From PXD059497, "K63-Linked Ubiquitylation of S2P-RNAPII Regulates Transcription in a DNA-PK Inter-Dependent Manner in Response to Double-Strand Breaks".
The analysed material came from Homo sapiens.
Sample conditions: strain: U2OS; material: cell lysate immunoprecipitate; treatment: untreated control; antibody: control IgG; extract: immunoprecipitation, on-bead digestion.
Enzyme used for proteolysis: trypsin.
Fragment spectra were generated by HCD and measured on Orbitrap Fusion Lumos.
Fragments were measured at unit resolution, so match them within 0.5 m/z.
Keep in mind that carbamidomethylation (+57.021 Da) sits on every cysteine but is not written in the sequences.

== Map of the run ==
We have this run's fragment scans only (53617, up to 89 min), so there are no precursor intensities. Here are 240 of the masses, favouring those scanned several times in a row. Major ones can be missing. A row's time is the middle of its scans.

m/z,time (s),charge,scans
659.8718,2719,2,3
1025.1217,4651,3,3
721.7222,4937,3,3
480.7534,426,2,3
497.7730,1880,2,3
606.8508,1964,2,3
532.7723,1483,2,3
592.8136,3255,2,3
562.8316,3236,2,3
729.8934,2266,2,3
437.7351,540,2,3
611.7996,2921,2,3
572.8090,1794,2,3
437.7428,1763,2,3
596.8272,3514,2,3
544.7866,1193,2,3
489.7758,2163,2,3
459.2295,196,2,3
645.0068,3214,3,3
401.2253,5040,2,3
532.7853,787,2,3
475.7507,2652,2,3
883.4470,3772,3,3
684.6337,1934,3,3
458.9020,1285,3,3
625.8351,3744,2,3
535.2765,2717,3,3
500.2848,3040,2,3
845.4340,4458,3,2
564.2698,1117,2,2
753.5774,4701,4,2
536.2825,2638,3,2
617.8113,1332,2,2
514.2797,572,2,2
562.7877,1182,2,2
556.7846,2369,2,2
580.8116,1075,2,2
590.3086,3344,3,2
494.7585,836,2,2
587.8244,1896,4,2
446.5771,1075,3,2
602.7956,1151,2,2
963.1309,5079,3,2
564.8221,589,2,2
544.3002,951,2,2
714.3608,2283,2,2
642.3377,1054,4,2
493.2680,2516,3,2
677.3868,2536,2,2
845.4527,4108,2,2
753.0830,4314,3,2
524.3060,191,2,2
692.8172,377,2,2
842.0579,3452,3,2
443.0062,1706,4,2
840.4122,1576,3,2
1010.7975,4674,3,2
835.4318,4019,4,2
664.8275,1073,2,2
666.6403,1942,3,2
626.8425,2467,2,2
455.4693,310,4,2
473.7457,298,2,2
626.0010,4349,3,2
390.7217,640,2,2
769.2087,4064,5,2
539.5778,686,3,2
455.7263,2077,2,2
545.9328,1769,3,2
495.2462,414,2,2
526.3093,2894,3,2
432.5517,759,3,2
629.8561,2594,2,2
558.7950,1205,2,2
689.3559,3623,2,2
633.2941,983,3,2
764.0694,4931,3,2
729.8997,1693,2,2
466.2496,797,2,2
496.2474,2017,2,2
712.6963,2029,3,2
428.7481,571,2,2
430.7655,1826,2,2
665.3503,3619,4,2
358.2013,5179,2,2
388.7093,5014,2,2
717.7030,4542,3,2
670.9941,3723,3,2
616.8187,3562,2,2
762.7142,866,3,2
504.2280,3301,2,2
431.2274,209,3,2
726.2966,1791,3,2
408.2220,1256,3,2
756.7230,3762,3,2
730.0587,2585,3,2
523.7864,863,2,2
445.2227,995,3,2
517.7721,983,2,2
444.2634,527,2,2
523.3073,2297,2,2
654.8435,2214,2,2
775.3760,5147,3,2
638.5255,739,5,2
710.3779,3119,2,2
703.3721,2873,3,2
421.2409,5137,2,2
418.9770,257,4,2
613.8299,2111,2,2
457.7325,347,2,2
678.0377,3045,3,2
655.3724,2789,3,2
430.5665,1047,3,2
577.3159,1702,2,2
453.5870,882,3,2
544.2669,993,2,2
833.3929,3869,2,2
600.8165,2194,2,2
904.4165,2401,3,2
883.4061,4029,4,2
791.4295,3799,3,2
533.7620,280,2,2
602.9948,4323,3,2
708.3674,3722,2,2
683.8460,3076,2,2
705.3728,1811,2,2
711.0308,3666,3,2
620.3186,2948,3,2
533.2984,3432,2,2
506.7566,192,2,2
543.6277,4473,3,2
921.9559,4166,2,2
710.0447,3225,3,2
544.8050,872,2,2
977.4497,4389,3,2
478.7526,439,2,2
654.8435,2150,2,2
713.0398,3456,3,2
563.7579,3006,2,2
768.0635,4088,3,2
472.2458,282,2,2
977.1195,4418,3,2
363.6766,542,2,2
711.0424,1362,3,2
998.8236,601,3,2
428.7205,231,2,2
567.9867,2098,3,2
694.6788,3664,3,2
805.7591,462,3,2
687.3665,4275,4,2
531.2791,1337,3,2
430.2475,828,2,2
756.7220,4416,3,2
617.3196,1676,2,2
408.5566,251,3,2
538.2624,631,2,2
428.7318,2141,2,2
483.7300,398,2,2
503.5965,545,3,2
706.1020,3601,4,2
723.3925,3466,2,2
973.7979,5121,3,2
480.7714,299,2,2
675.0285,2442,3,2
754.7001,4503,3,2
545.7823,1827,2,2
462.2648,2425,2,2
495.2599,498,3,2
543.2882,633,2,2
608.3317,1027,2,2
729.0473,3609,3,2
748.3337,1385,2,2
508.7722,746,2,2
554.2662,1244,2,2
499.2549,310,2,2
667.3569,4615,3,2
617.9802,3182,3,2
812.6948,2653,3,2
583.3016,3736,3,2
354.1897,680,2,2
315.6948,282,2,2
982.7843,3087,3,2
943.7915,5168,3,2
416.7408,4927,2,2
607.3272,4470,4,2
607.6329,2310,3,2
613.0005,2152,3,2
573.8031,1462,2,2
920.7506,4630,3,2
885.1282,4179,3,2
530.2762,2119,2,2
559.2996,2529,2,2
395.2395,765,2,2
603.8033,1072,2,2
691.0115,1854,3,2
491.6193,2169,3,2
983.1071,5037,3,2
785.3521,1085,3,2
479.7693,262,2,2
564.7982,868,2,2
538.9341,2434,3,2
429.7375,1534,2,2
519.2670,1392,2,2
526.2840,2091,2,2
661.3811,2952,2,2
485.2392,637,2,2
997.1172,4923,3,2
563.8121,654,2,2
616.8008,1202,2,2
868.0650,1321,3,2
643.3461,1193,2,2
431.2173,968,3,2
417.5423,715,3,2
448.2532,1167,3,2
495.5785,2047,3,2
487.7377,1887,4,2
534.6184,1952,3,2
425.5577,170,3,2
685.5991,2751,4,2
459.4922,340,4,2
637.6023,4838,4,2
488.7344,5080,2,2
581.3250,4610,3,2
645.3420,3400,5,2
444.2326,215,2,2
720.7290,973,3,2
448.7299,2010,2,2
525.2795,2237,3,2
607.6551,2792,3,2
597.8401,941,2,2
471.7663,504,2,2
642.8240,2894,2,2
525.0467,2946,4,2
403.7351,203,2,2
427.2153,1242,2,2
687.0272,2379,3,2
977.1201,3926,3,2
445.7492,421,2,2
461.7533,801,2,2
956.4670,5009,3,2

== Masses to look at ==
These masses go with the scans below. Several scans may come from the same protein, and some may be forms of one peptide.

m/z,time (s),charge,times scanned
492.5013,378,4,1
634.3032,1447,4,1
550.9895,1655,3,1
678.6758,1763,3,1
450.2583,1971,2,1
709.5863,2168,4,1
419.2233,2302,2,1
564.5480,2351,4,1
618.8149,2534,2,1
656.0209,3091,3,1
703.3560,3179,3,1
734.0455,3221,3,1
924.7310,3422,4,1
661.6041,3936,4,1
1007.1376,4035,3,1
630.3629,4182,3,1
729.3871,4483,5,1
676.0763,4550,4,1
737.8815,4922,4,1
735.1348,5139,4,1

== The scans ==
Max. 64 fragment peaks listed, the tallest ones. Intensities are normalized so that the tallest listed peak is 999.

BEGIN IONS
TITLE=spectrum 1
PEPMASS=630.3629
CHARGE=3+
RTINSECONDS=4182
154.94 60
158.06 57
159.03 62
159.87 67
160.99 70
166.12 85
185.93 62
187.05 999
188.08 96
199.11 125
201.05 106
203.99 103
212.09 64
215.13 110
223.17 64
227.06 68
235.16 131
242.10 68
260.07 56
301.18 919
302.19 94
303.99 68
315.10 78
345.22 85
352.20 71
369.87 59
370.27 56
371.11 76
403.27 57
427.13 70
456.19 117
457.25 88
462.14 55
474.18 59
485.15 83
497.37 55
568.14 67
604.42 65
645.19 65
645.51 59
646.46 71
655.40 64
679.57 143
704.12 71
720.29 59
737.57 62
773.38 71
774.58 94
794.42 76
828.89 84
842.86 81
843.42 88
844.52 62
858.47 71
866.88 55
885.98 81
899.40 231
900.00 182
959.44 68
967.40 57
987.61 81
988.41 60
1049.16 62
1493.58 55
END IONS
Fragment annotation: 203.99 -> y2, 301.18 -> y3, 201.05 -> y4^2+, 604.42 -> y6, 215.13 -> b2, 843.42 -> b16^2+, 828.89 -> y16-H2O^2+, 427.13 -> b4-NH3, 187.05 -> a2, 315.10 -> a3, 885.98 -> y17-NH3^2+ or y17-H2O^2+
Peptide candidates:
1. TLQTSATLKDLLFGVPGK, highly likely
From: Sterol regulatory element-binding protein cleavage-activating protein (SCAP, Q12770)

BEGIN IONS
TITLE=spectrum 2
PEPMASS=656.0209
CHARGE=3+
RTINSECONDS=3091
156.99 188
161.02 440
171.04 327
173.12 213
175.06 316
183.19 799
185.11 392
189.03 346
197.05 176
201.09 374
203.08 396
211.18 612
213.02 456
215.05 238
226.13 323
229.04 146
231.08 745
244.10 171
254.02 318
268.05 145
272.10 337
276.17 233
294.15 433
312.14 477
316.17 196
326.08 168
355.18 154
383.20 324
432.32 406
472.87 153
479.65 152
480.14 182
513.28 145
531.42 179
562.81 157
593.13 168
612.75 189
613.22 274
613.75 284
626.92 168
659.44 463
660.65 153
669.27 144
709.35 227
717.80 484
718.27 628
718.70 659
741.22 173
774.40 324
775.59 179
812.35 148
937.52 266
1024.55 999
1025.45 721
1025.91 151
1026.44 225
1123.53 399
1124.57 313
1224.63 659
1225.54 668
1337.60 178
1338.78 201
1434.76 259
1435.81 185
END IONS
Fragment annotation: 175.06 -> y1, 173.12 -> y3^2+, 432.32 -> y4, 531.42 -> y5, 659.44 -> y6, 774.40 -> y7, 937.52 -> y8, 1024.55 -> y9, 1123.53 -> y10, 1224.63 -> y11, 613.22 -> y11^2+, 1337.60 -> y12, 669.27 -> y12^2+, 1434.76 -> y13, 717.80 -> y13^2+, 189.03 -> b2, 718.70 -> b13^2+, 156.99 -> y1-H2O, 215.05 -> y2-NH3, 171.04 -> b2-H2O, 272.10 -> b3-H2O, 161.02 -> a2, 775.59 -> y7 isotope, 1025.45 -> y9 isotope, 1124.57 -> y10 isotope
Peptide candidates:
1. STTELPLTVSYDKVSLGR, almost certain
From: Lipid scramblase CLPTM1L (CLPTM1L, Q96KA5)

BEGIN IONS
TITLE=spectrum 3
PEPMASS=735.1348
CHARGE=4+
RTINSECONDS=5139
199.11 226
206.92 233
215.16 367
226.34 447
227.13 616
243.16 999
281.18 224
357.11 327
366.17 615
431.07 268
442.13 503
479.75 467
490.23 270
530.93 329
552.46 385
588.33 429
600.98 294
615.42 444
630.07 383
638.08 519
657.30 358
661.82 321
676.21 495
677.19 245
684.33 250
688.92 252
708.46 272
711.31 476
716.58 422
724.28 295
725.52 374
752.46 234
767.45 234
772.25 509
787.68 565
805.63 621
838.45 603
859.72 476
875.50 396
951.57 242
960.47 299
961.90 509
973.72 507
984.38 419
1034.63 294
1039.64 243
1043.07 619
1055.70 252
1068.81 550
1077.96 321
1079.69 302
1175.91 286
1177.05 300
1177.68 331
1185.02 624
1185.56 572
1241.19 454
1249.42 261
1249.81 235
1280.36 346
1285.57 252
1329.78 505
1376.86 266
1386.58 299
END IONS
Fragment annotation: 588.33 -> y5, 615.42 -> y10^2+, 1376.86 -> y11, 724.28 -> y12^2+, 960.47 -> y16^2+, 1077.96 -> y18^2+, 1185.02 -> y20^2+, 1249.42 -> y21^2+, 243.16 -> b2, 951.57 -> y16-H2O^2+, 215.16 -> a2, 688.92 -> b12^2+ or y11^2+
Peptide candidates:
1. ELVPESQAYMDLLAFERKLDQTIAR isolated at M+1, highly likely
From: SWI/SNF-related matrix-associated actin-dependent regulator of chromatin subfamily D member 2 (SMARCD2, Q92925)

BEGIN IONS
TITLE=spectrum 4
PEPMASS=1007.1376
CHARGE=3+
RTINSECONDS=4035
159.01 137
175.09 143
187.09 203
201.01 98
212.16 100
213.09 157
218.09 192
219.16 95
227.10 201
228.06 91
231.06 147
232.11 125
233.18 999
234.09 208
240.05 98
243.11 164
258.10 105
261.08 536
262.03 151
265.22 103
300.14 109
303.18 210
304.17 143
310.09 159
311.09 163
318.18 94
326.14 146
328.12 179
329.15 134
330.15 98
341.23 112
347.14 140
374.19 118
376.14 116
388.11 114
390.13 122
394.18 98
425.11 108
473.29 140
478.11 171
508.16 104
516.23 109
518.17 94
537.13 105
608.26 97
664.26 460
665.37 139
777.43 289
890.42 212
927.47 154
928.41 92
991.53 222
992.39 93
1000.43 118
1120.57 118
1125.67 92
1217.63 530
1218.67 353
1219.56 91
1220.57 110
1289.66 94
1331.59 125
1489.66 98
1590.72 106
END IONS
Fragment annotation: none
Peptide candidates: unknown

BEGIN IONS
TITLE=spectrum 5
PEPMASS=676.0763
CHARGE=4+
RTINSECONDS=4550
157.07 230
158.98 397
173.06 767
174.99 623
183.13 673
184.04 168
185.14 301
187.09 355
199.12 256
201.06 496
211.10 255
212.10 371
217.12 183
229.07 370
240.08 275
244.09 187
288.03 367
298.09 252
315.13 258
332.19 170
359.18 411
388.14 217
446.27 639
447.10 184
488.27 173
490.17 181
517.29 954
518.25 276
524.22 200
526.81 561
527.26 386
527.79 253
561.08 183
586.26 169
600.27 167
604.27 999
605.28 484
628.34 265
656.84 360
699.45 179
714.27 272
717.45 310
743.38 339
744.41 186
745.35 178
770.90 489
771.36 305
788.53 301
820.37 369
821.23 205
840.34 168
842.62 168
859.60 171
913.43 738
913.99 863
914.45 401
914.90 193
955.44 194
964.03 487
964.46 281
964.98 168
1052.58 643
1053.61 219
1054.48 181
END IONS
Fragment annotation: 174.99 -> y1, 359.18 -> y3, 446.27 -> y4, 517.29 -> y5, 604.27 -> y6, 717.45 -> y7, 788.53 -> y8, 859.60 -> y9, 315.13 -> b4, 157.07 -> y1-H2O, 586.26 -> y6-H2O, 699.45 -> y7-H2O, 240.08 -> b3-H2O, 388.14 -> a5, 447.10 -> y4 isotope, 518.25 -> y5 isotope, 605.28 -> y6 isotope
Peptide candidates:
1. AGEGTYALDSESCMEKLAALSASLAR, highly likely
From: Pescadillo homolog (PES1, O00541)

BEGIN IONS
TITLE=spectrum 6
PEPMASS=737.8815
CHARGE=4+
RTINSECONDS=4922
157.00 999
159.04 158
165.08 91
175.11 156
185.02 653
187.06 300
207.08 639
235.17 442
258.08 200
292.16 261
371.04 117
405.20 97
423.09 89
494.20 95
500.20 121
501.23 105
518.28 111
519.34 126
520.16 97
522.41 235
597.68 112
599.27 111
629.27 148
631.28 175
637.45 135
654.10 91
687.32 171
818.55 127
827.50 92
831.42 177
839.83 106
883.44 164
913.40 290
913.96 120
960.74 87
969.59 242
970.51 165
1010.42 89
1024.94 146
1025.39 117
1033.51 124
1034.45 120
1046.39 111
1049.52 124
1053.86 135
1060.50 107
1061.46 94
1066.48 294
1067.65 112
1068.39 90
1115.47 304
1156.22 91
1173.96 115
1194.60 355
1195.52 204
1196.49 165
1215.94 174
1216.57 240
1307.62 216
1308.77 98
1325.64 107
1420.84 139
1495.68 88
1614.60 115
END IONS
Fragment annotation: 175.11 -> y1, 522.41 -> y4, 637.45 -> y5, 1066.48 -> y9, 1194.60 -> y10, 1307.62 -> y11, 1420.84 -> y12, 839.83 -> y14^2+, 913.40 -> y15^2+, 969.59 -> y16^2+, 1033.51 -> y17^2+, 1115.47 -> y18^2+, 1216.57 -> y20^2+, 185.02 -> b2, 518.28 -> b5, 883.44 -> b8, 1049.52 -> y9-NH3, 500.20 -> b5-H2O, 157.00 -> y1-H2O or a2, 1067.65 -> y9 isotope, 1195.52 -> y10 isotope, 1308.77 -> y11 isotope
Peptide candidates:
1. ALVSFSDYQIFQELIKGKEDDSFLR, almost certain
From: DNA-directed RNA polymerase I subunit RPA2 (POLR1B, Q9H9Y6)

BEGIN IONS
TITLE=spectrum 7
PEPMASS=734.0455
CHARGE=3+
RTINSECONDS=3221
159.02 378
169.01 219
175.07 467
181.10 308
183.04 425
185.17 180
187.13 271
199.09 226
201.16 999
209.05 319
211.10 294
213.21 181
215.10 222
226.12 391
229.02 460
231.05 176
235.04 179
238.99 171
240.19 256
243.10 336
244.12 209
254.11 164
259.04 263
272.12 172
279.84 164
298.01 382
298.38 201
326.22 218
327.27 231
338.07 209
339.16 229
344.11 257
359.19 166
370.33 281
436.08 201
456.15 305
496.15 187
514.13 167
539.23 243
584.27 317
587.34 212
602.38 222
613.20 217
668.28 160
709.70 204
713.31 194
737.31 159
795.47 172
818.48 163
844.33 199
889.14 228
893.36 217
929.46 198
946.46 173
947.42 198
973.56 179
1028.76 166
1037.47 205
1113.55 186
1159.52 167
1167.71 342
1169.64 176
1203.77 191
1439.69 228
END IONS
Fragment annotation: 175.07 -> y1, 539.23 -> y4, 795.47 -> y6, 1037.47 -> y8, 584.27 -> y9^2+, 1439.69 -> y11, 844.33 -> y13^2+, 893.36 -> y14^2+, 229.02 -> b2, 613.20 -> b6, 211.10 -> b2-H2O, 298.01 -> b3-H2O, 947.42 -> b16-H2O^2+, 201.16 -> a2, 159.02 -> W immonium
Peptide candidates:
1. EVSVPTFSWEEIQKHNLR isolated at M+1, almost certain
From: Acyl-CoA 6-desaturase (FADS2, O95864)

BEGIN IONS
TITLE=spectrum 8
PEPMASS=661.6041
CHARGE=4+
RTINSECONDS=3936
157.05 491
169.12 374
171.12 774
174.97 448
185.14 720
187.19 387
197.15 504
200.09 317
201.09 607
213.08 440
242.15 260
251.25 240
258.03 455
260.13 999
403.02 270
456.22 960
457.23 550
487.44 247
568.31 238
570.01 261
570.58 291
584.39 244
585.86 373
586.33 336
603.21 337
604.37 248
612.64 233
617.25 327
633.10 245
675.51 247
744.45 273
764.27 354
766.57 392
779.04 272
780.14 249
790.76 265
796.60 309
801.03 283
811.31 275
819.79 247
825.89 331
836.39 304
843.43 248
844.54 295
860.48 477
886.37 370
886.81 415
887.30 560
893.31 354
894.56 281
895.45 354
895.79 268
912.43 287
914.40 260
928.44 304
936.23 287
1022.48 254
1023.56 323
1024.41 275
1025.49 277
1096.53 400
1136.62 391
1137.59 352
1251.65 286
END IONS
Fragment annotation: 260.13 -> y2, 456.22 -> y4, 603.21 -> y5, 766.57 -> y6, 894.56 -> y7, 1023.56 -> y8, 1136.62 -> y9, 790.76 -> y13^2+, 1022.48 -> y17^2+, 171.12 -> b2, 258.03 -> b3, 633.10 -> b12^2+, 811.31 -> b15^2+, 242.15 -> y2-H2O, 1137.59 -> y9 isotope
Peptide candidates:
1. GISPMNRPPLSDKNIEQYFPVLK, almost certain
From: UAP56-interacting factor (FYTTD1, Q96QD9)

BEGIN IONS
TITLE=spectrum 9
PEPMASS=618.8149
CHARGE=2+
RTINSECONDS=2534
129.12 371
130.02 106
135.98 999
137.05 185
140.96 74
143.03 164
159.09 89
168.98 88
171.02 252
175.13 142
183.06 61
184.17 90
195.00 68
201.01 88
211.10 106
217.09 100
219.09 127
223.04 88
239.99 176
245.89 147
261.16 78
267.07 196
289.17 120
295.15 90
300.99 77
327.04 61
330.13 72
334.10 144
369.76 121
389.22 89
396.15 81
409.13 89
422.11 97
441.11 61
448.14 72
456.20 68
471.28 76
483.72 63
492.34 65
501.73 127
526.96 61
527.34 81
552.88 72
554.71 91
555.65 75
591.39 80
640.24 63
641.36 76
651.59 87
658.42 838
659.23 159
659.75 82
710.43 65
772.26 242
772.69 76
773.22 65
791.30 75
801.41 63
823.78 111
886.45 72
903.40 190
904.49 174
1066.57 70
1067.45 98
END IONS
Fragment annotation: 175.13 -> y1, 245.89 -> y2, 448.14 -> y4, 658.42 -> y6, 903.40 -> y8, 1066.57 -> y9, 171.02 -> b2, 334.10 -> b3, 640.24 -> y6-H2O, 641.36 -> y6-NH3, 886.45 -> y8-NH3, 143.03 -> a2, 772.26 -> y7 or b7-NH3, 135.98 -> Y immonium
Peptide candidates:
1. VAYMNPIAMAR, almost certain
From: Protein FAM133B (FAM133B, Q5BKY9) (or a close relative)

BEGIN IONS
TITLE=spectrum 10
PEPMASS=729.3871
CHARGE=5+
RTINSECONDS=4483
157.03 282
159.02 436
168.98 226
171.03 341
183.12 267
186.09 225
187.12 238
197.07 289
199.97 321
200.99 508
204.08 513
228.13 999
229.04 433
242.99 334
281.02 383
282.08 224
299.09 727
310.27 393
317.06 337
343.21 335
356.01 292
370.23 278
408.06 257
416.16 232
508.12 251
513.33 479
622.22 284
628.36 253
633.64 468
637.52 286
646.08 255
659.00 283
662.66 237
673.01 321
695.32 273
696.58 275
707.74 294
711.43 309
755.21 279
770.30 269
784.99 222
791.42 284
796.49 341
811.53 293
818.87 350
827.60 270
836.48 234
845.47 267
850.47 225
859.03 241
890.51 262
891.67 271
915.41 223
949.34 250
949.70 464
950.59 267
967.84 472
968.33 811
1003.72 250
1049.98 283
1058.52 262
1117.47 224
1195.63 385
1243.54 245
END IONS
Fragment annotation: 204.08 -> y2, 317.06 -> y3, 159.02 -> y3^2+, 416.16 -> y4, 513.33 -> y5, 791.42 -> y7, 890.51 -> y8, 1117.47 -> y10, 891.67 -> y23^3+, 967.84 -> y25^3+, 1058.52 -> y28^3+, 1195.63 -> y33^3+, 171.03 -> b2, 228.13 -> b3, 915.41 -> b18^2+, 186.09 -> y2-H2O, 187.12 -> y2-NH3, 370.23 -> a5
Peptide candidates:
1. GIGVAASSVPMNFKDLIETKAEEHNIVFMPVIGK isolated at M+1, highly likely
From: Tuftelin-interacting protein 11 (TFIP11, Q9UBB9)

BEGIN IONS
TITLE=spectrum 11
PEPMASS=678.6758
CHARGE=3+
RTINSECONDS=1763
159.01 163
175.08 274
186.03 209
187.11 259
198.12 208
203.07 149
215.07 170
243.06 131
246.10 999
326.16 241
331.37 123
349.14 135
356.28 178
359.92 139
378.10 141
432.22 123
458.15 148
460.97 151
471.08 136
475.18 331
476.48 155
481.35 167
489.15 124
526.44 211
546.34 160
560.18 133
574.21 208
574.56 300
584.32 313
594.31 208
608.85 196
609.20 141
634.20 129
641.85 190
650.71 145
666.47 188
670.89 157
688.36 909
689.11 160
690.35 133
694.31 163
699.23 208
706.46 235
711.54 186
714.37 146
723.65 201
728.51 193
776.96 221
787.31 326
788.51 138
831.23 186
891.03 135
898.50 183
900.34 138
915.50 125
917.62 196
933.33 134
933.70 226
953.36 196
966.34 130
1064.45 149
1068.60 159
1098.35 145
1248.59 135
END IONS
Fragment annotation: 175.08 -> y1, 246.10 -> y2, 475.18 -> y4, 574.21 -> y5, 688.36 -> y6, 787.31 -> y7, 458.15 -> y4-NH3, 584.32 -> a5, 953.36 -> y16^2+ or b8-H2O
Peptide candidates:
1. KKELIEDDFEVNVNDAR, almost certain
From: ESF1 homolog (ESF1, Q9H501)

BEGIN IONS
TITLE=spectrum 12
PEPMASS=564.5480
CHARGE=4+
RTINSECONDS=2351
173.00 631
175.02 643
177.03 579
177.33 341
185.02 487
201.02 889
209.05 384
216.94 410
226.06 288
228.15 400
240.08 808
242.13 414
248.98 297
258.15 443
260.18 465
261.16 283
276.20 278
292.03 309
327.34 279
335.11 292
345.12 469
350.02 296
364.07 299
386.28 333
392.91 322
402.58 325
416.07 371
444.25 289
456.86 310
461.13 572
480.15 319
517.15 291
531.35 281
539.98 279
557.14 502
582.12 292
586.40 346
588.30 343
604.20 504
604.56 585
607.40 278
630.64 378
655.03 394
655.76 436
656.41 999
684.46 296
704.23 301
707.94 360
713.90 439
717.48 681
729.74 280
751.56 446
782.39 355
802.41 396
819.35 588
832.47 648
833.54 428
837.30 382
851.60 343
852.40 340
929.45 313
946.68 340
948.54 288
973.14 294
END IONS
Fragment annotation: 260.18 -> y2, 517.15 -> y4, 604.56 -> y5, 717.48 -> y6, 832.47 -> y7, 655.03 -> y11^2+, 684.46 -> y18^3+, 276.20 -> b3, 557.14 -> b6, 819.35 -> b8, 582.12 -> b11^2+, 655.76 -> b12^2+, 242.13 -> y2-H2O, 177.03 -> a2, 833.54 -> y7 isotope
Peptide candidates:
1. GFAHGSVYKSEFIDLSEKIK, almost certain
From: DNA-directed RNA polymerase I subunit RPA2 (POLR1B, Q9H9Y6)

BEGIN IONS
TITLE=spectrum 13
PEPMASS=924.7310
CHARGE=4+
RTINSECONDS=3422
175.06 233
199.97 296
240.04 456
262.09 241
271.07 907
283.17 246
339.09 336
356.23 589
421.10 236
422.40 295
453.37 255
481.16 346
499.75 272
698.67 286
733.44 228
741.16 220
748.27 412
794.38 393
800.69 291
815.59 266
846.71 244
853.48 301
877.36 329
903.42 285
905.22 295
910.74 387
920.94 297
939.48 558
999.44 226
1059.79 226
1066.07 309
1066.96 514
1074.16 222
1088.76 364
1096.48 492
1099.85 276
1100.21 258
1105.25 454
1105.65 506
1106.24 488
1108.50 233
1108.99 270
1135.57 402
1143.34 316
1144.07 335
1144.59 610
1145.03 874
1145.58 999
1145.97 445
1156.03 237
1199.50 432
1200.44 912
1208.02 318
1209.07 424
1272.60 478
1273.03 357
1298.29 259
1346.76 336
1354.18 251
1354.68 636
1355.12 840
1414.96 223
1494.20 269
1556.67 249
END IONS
Fragment annotation: 175.06 -> y1, 499.75 -> y9^2+, 1144.59 -> y22^2+, 1208.02 -> y23^2+, 1272.60 -> y24^2+, 1354.68 -> y25^2+, 903.42 -> y25^3+, 1066.96 -> y30^3+, 1105.25 -> y32^3+, 271.07 -> b3, 1088.76 -> b33^3+, 910.74 -> b18^2+ or y17^2+
Peptide candidates:
1. GVNIGGAGSYIYEKPLAEGPQVTGPIEVPAARAEER, highly likely
From: Cysteine-rich protein 2 (CRIP2, P52943)

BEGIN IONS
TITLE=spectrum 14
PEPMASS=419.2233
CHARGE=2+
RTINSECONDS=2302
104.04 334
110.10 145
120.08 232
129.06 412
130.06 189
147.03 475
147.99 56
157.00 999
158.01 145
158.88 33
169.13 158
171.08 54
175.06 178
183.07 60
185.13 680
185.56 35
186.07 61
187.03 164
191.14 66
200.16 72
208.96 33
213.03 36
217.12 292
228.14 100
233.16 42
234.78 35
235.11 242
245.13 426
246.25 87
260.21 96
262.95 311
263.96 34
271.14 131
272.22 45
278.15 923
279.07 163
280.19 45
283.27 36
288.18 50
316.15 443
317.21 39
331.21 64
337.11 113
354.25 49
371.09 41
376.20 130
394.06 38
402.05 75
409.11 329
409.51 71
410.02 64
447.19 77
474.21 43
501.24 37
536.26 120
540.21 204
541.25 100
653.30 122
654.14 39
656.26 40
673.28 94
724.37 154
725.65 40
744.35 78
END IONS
Fragment annotation: 147.03 -> y1, 278.15 -> y2, 409.11 -> y3, 540.21 -> y4, 653.30 -> y5, 724.37 -> y6, 185.13 -> b2, 129.06 -> y1-H2O, 260.21 -> y2-H2O, 673.28 -> b6-H2O, 157.00 -> a2, 104.04 -> M immonium, 654.14 -> y5 isotope
Peptide candidates:
1. LAIMMMK, almost certain
From: Pescadillo homolog (PES1, O00541)

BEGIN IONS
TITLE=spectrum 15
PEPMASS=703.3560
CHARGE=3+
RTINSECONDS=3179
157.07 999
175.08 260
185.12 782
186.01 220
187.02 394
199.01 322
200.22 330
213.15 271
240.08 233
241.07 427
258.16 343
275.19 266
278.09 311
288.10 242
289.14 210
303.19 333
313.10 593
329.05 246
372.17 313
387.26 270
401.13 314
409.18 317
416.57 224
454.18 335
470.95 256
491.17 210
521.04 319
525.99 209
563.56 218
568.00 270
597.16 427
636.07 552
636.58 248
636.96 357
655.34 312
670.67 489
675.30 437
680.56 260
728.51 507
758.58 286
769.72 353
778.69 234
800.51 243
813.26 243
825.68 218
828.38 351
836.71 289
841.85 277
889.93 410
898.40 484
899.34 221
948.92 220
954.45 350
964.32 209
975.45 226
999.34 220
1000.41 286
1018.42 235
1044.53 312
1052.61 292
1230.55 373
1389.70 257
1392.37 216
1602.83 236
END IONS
Against scan 14, the neutral mass is about 1270.61 Da heavier. Shared peaks include that scan's b2, y2 and y3.
Fragment annotation: 278.09 -> y2, 409.18 -> y3, 597.16 -> y10^2+, 769.72 -> y13^2+, 898.40 -> y15^2+, 185.12 -> b2, 313.10 -> b3, 636.58 -> b11^2+, 728.51 -> b13^2+, 975.45 -> y8-H2O, 157.07 -> a2, 841.85 -> b15-H2O^2+ or b15-NH3^2+
Peptide candidates:
1. LAQEEESEAKRLAIMMMK, highly likely
From: Pescadillo homolog (PES1, O00541)

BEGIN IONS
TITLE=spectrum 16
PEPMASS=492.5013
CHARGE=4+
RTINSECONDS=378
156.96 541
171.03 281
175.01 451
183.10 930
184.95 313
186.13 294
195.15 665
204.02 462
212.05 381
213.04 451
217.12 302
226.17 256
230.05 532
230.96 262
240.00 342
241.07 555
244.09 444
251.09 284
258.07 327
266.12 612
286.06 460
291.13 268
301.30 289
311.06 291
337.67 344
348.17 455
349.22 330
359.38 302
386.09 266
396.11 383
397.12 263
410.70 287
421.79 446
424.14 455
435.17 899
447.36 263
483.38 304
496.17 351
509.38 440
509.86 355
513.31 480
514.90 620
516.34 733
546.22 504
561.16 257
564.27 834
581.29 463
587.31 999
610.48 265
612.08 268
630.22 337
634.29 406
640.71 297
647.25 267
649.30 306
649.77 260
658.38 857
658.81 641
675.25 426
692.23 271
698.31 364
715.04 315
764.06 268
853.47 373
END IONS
Fragment annotation: 204.02 -> y2, 291.13 -> y3, 348.17 -> y4, 435.17 -> y5, 564.27 -> y6, 692.23 -> y7, 410.70 -> y8^2+, 658.38 -> y12^2+, 715.04 -> y13^2+, 258.07 -> b2, 311.06 -> b3-H2O, 230.05 -> a2
Peptide candidates:
1. QEALPLHQETKQESGSGK, almost certain
From: Kinectin (KTN1, Q86UP2)

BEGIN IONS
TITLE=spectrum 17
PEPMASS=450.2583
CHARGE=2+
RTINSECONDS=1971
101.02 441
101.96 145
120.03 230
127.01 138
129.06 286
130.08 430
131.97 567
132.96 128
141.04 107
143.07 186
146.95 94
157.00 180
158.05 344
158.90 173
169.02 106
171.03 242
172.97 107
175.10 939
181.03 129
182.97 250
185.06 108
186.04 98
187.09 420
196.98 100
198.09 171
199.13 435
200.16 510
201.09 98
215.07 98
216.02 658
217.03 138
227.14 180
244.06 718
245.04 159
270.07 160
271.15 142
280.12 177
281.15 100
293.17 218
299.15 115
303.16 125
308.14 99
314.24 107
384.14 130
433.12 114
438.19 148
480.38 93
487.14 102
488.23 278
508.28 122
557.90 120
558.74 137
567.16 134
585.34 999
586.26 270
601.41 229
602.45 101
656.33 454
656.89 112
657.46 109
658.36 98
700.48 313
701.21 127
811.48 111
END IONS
Fragment annotation: 175.10 -> y1, 488.23 -> y4, 585.34 -> y5, 293.17 -> y5^2+, 656.33 -> y6, 244.06 -> b2, 158.05 -> y1-NH3, 216.02 -> a2, 586.26 -> y5 isotope
Peptide candidates:
1. GWAPTVLR, more likely than not
From: Mitochondrial glutathione transporter SLC25A40 (SLC25A40, Q8TBP6), if the peptide is right

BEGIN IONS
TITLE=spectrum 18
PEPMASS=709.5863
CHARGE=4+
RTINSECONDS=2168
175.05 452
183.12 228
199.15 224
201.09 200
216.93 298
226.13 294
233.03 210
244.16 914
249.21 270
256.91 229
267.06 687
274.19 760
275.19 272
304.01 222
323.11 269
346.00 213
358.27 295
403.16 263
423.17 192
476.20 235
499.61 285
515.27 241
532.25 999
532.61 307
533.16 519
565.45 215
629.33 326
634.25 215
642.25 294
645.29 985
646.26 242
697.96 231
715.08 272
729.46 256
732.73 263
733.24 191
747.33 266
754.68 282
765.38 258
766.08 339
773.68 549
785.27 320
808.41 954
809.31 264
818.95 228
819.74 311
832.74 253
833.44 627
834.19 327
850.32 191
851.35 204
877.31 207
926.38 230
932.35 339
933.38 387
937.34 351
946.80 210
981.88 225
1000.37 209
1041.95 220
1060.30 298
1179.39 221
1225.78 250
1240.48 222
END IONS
Fragment annotation: 175.05 -> y1, 274.19 -> y2, 403.16 -> y3, 532.25 -> y4, 645.29 -> y5, 808.41 -> y6, 937.34 -> y7, 1240.48 -> y10, 785.27 -> y13^2+, 1041.95 -> y18^2+, 423.17 -> b3, 532.61 -> b14^3+, 515.27 -> y4-NH3, 646.26 -> y5 isotope, 809.31 -> y6 isotope
Peptide candidates:
1. KMYSEDKPLSSESLSESEYIEEVR, almost certain
From: Protein FAM133B (FAM133B, Q5BKY9)

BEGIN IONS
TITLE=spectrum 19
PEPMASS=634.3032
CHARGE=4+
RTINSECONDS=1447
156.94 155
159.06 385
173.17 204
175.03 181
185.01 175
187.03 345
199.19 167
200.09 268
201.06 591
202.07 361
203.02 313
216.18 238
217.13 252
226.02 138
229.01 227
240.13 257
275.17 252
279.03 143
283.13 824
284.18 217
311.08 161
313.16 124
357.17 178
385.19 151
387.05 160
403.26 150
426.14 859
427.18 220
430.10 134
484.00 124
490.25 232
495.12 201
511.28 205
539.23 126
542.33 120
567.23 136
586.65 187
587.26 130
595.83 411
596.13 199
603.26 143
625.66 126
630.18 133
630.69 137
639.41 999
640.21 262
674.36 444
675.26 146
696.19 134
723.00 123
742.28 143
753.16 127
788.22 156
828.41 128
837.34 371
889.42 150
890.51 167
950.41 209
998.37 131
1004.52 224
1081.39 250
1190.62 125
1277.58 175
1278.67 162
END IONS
Fragment annotation: 275.17 -> y2, 403.26 -> y3, 490.25 -> y4, 603.26 -> y5, 674.36 -> y6, 889.42 -> y8, 1004.52 -> y9, 567.23 -> y10^2+, 1190.62 -> y11, 595.83 -> y11^2+, 1277.58 -> y12, 639.41 -> y12^2+, 696.19 -> y13^2+, 753.16 -> y14^2+, 998.37 -> y19^2+, 742.28 -> y21^3+, 311.08 -> b2, 426.14 -> b3, 539.23 -> b4, 828.41 -> b7, 385.19 -> y3-H2O, 283.13 -> a2, 427.18 -> b3 isotope, 675.26 -> y6 isotope, 1278.67 -> y12 isotope
Peptide candidates:
1. FYDLSDSDSNLSGEDSKALSQKK, almost certain
From: ESF1 homolog (ESF1, Q9H501)

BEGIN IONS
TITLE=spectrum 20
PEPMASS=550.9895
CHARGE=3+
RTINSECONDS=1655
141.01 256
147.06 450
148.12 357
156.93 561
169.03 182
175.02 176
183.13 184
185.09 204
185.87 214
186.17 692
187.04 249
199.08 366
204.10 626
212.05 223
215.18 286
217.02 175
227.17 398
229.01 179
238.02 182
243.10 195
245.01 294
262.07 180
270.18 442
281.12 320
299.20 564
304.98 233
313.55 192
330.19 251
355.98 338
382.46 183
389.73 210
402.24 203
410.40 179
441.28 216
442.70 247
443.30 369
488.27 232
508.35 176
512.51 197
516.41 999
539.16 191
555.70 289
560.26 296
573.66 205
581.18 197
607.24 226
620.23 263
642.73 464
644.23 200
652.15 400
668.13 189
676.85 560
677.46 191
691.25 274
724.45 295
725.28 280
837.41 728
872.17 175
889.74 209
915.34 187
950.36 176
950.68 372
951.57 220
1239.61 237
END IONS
Fragment annotation: 147.06 -> y1, 204.10 -> y2, 516.41 -> y5, 442.70 -> y8^2+, 555.70 -> y10^2+, 1239.61 -> y11, 620.23 -> y11^2+, 676.85 -> y12^2+, 186.17 -> b2, 299.20 -> b3, 402.24 -> y4-NH3, 169.03 -> b2-NH3, 724.45 -> b13^2+ or y13-H2O^2+
Peptide candidates:
1. GKILELLRPDPNTGK, almost certain
From: Splicing factor 3B subunit 3 (SF3B3, Q15393)

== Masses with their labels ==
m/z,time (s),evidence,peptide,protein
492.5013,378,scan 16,QEALPLHQETKQESGSGK,KTN1
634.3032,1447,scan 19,FYDLSDSDSNLSGEDSKALSQKK,ESF1
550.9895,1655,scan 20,GKILELLRPDPNTGK,SF3B3
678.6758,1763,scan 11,KKELIEDDFEVNVNDAR,ESF1
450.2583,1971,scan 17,GWAPTVLR (uncertain),"SLC25A40, if the peptide is right"
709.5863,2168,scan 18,KMYSEDKPLSSESLSESEYIEEVR,FAM133B
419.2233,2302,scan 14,LAIMMMK,PES1
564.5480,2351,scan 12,GFAHGSVYKSEFIDLSEKIK,POLR1B
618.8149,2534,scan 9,VAYMNPIAMAR,FAM133B (or a close relative)
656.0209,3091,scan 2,STTELPLTVSYDKVSLGR,CLPTM1L
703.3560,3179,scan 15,LAQEEESEAKRLAIMMMK,PES1
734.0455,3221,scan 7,EVSVPTFSWEEIQKHNLR isolated at M+1,FADS2
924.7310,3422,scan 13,GVNIGGAGSYIYEKPLAEGPQVTGPIEVPAARAEER,CRIP2
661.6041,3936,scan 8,GISPMNRPPLSDKNIEQYFPVLK,FYTTD1
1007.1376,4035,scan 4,unassigned,-
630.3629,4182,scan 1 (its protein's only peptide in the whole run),TLQTSATLKDLLFGVPGK,SCAP (rests on one peptide)
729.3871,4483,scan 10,GIGVAASSVPMNFKDLIETKAEEHNIVFMPVIGK isolated at M+1,TFIP11
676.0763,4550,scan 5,AGEGTYALDSESCMEKLAALSASLAR,PES1
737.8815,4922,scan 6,ALVSFSDYQIFQELIKGKEDDSFLR,POLR1B
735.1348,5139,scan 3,ELVPESQAYMDLLAFERKLDQTIAR isolated at M+1,SMARCD2

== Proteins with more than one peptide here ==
- Scans 5, 14 and 15: 3 peptides of Pescadillo homolog (PES1, O00541). These scans cover residues 260-285 and 524-541 of its 588 residues.
- Scans 6 and 12: 2 peptides of DNA-directed RNA polymerase I subunit RPA2 (POLR1B, Q9H9Y6). These scans cover residues 255-279 and 767-786 of its 1135 residues.
- Scans 9 and 18: 2 peptides of Protein FAM133B (FAM133B, Q5BKY9). These scans cover residues 8-18 and 182-205 of its 247 residues. 1 of the peptides could also come from a close relative.
- Scans 11 and 19: 2 peptides of ESF1 homolog (ESF1, Q9H501). These scans cover residues 71-93 and 745-761 of its 851 residues.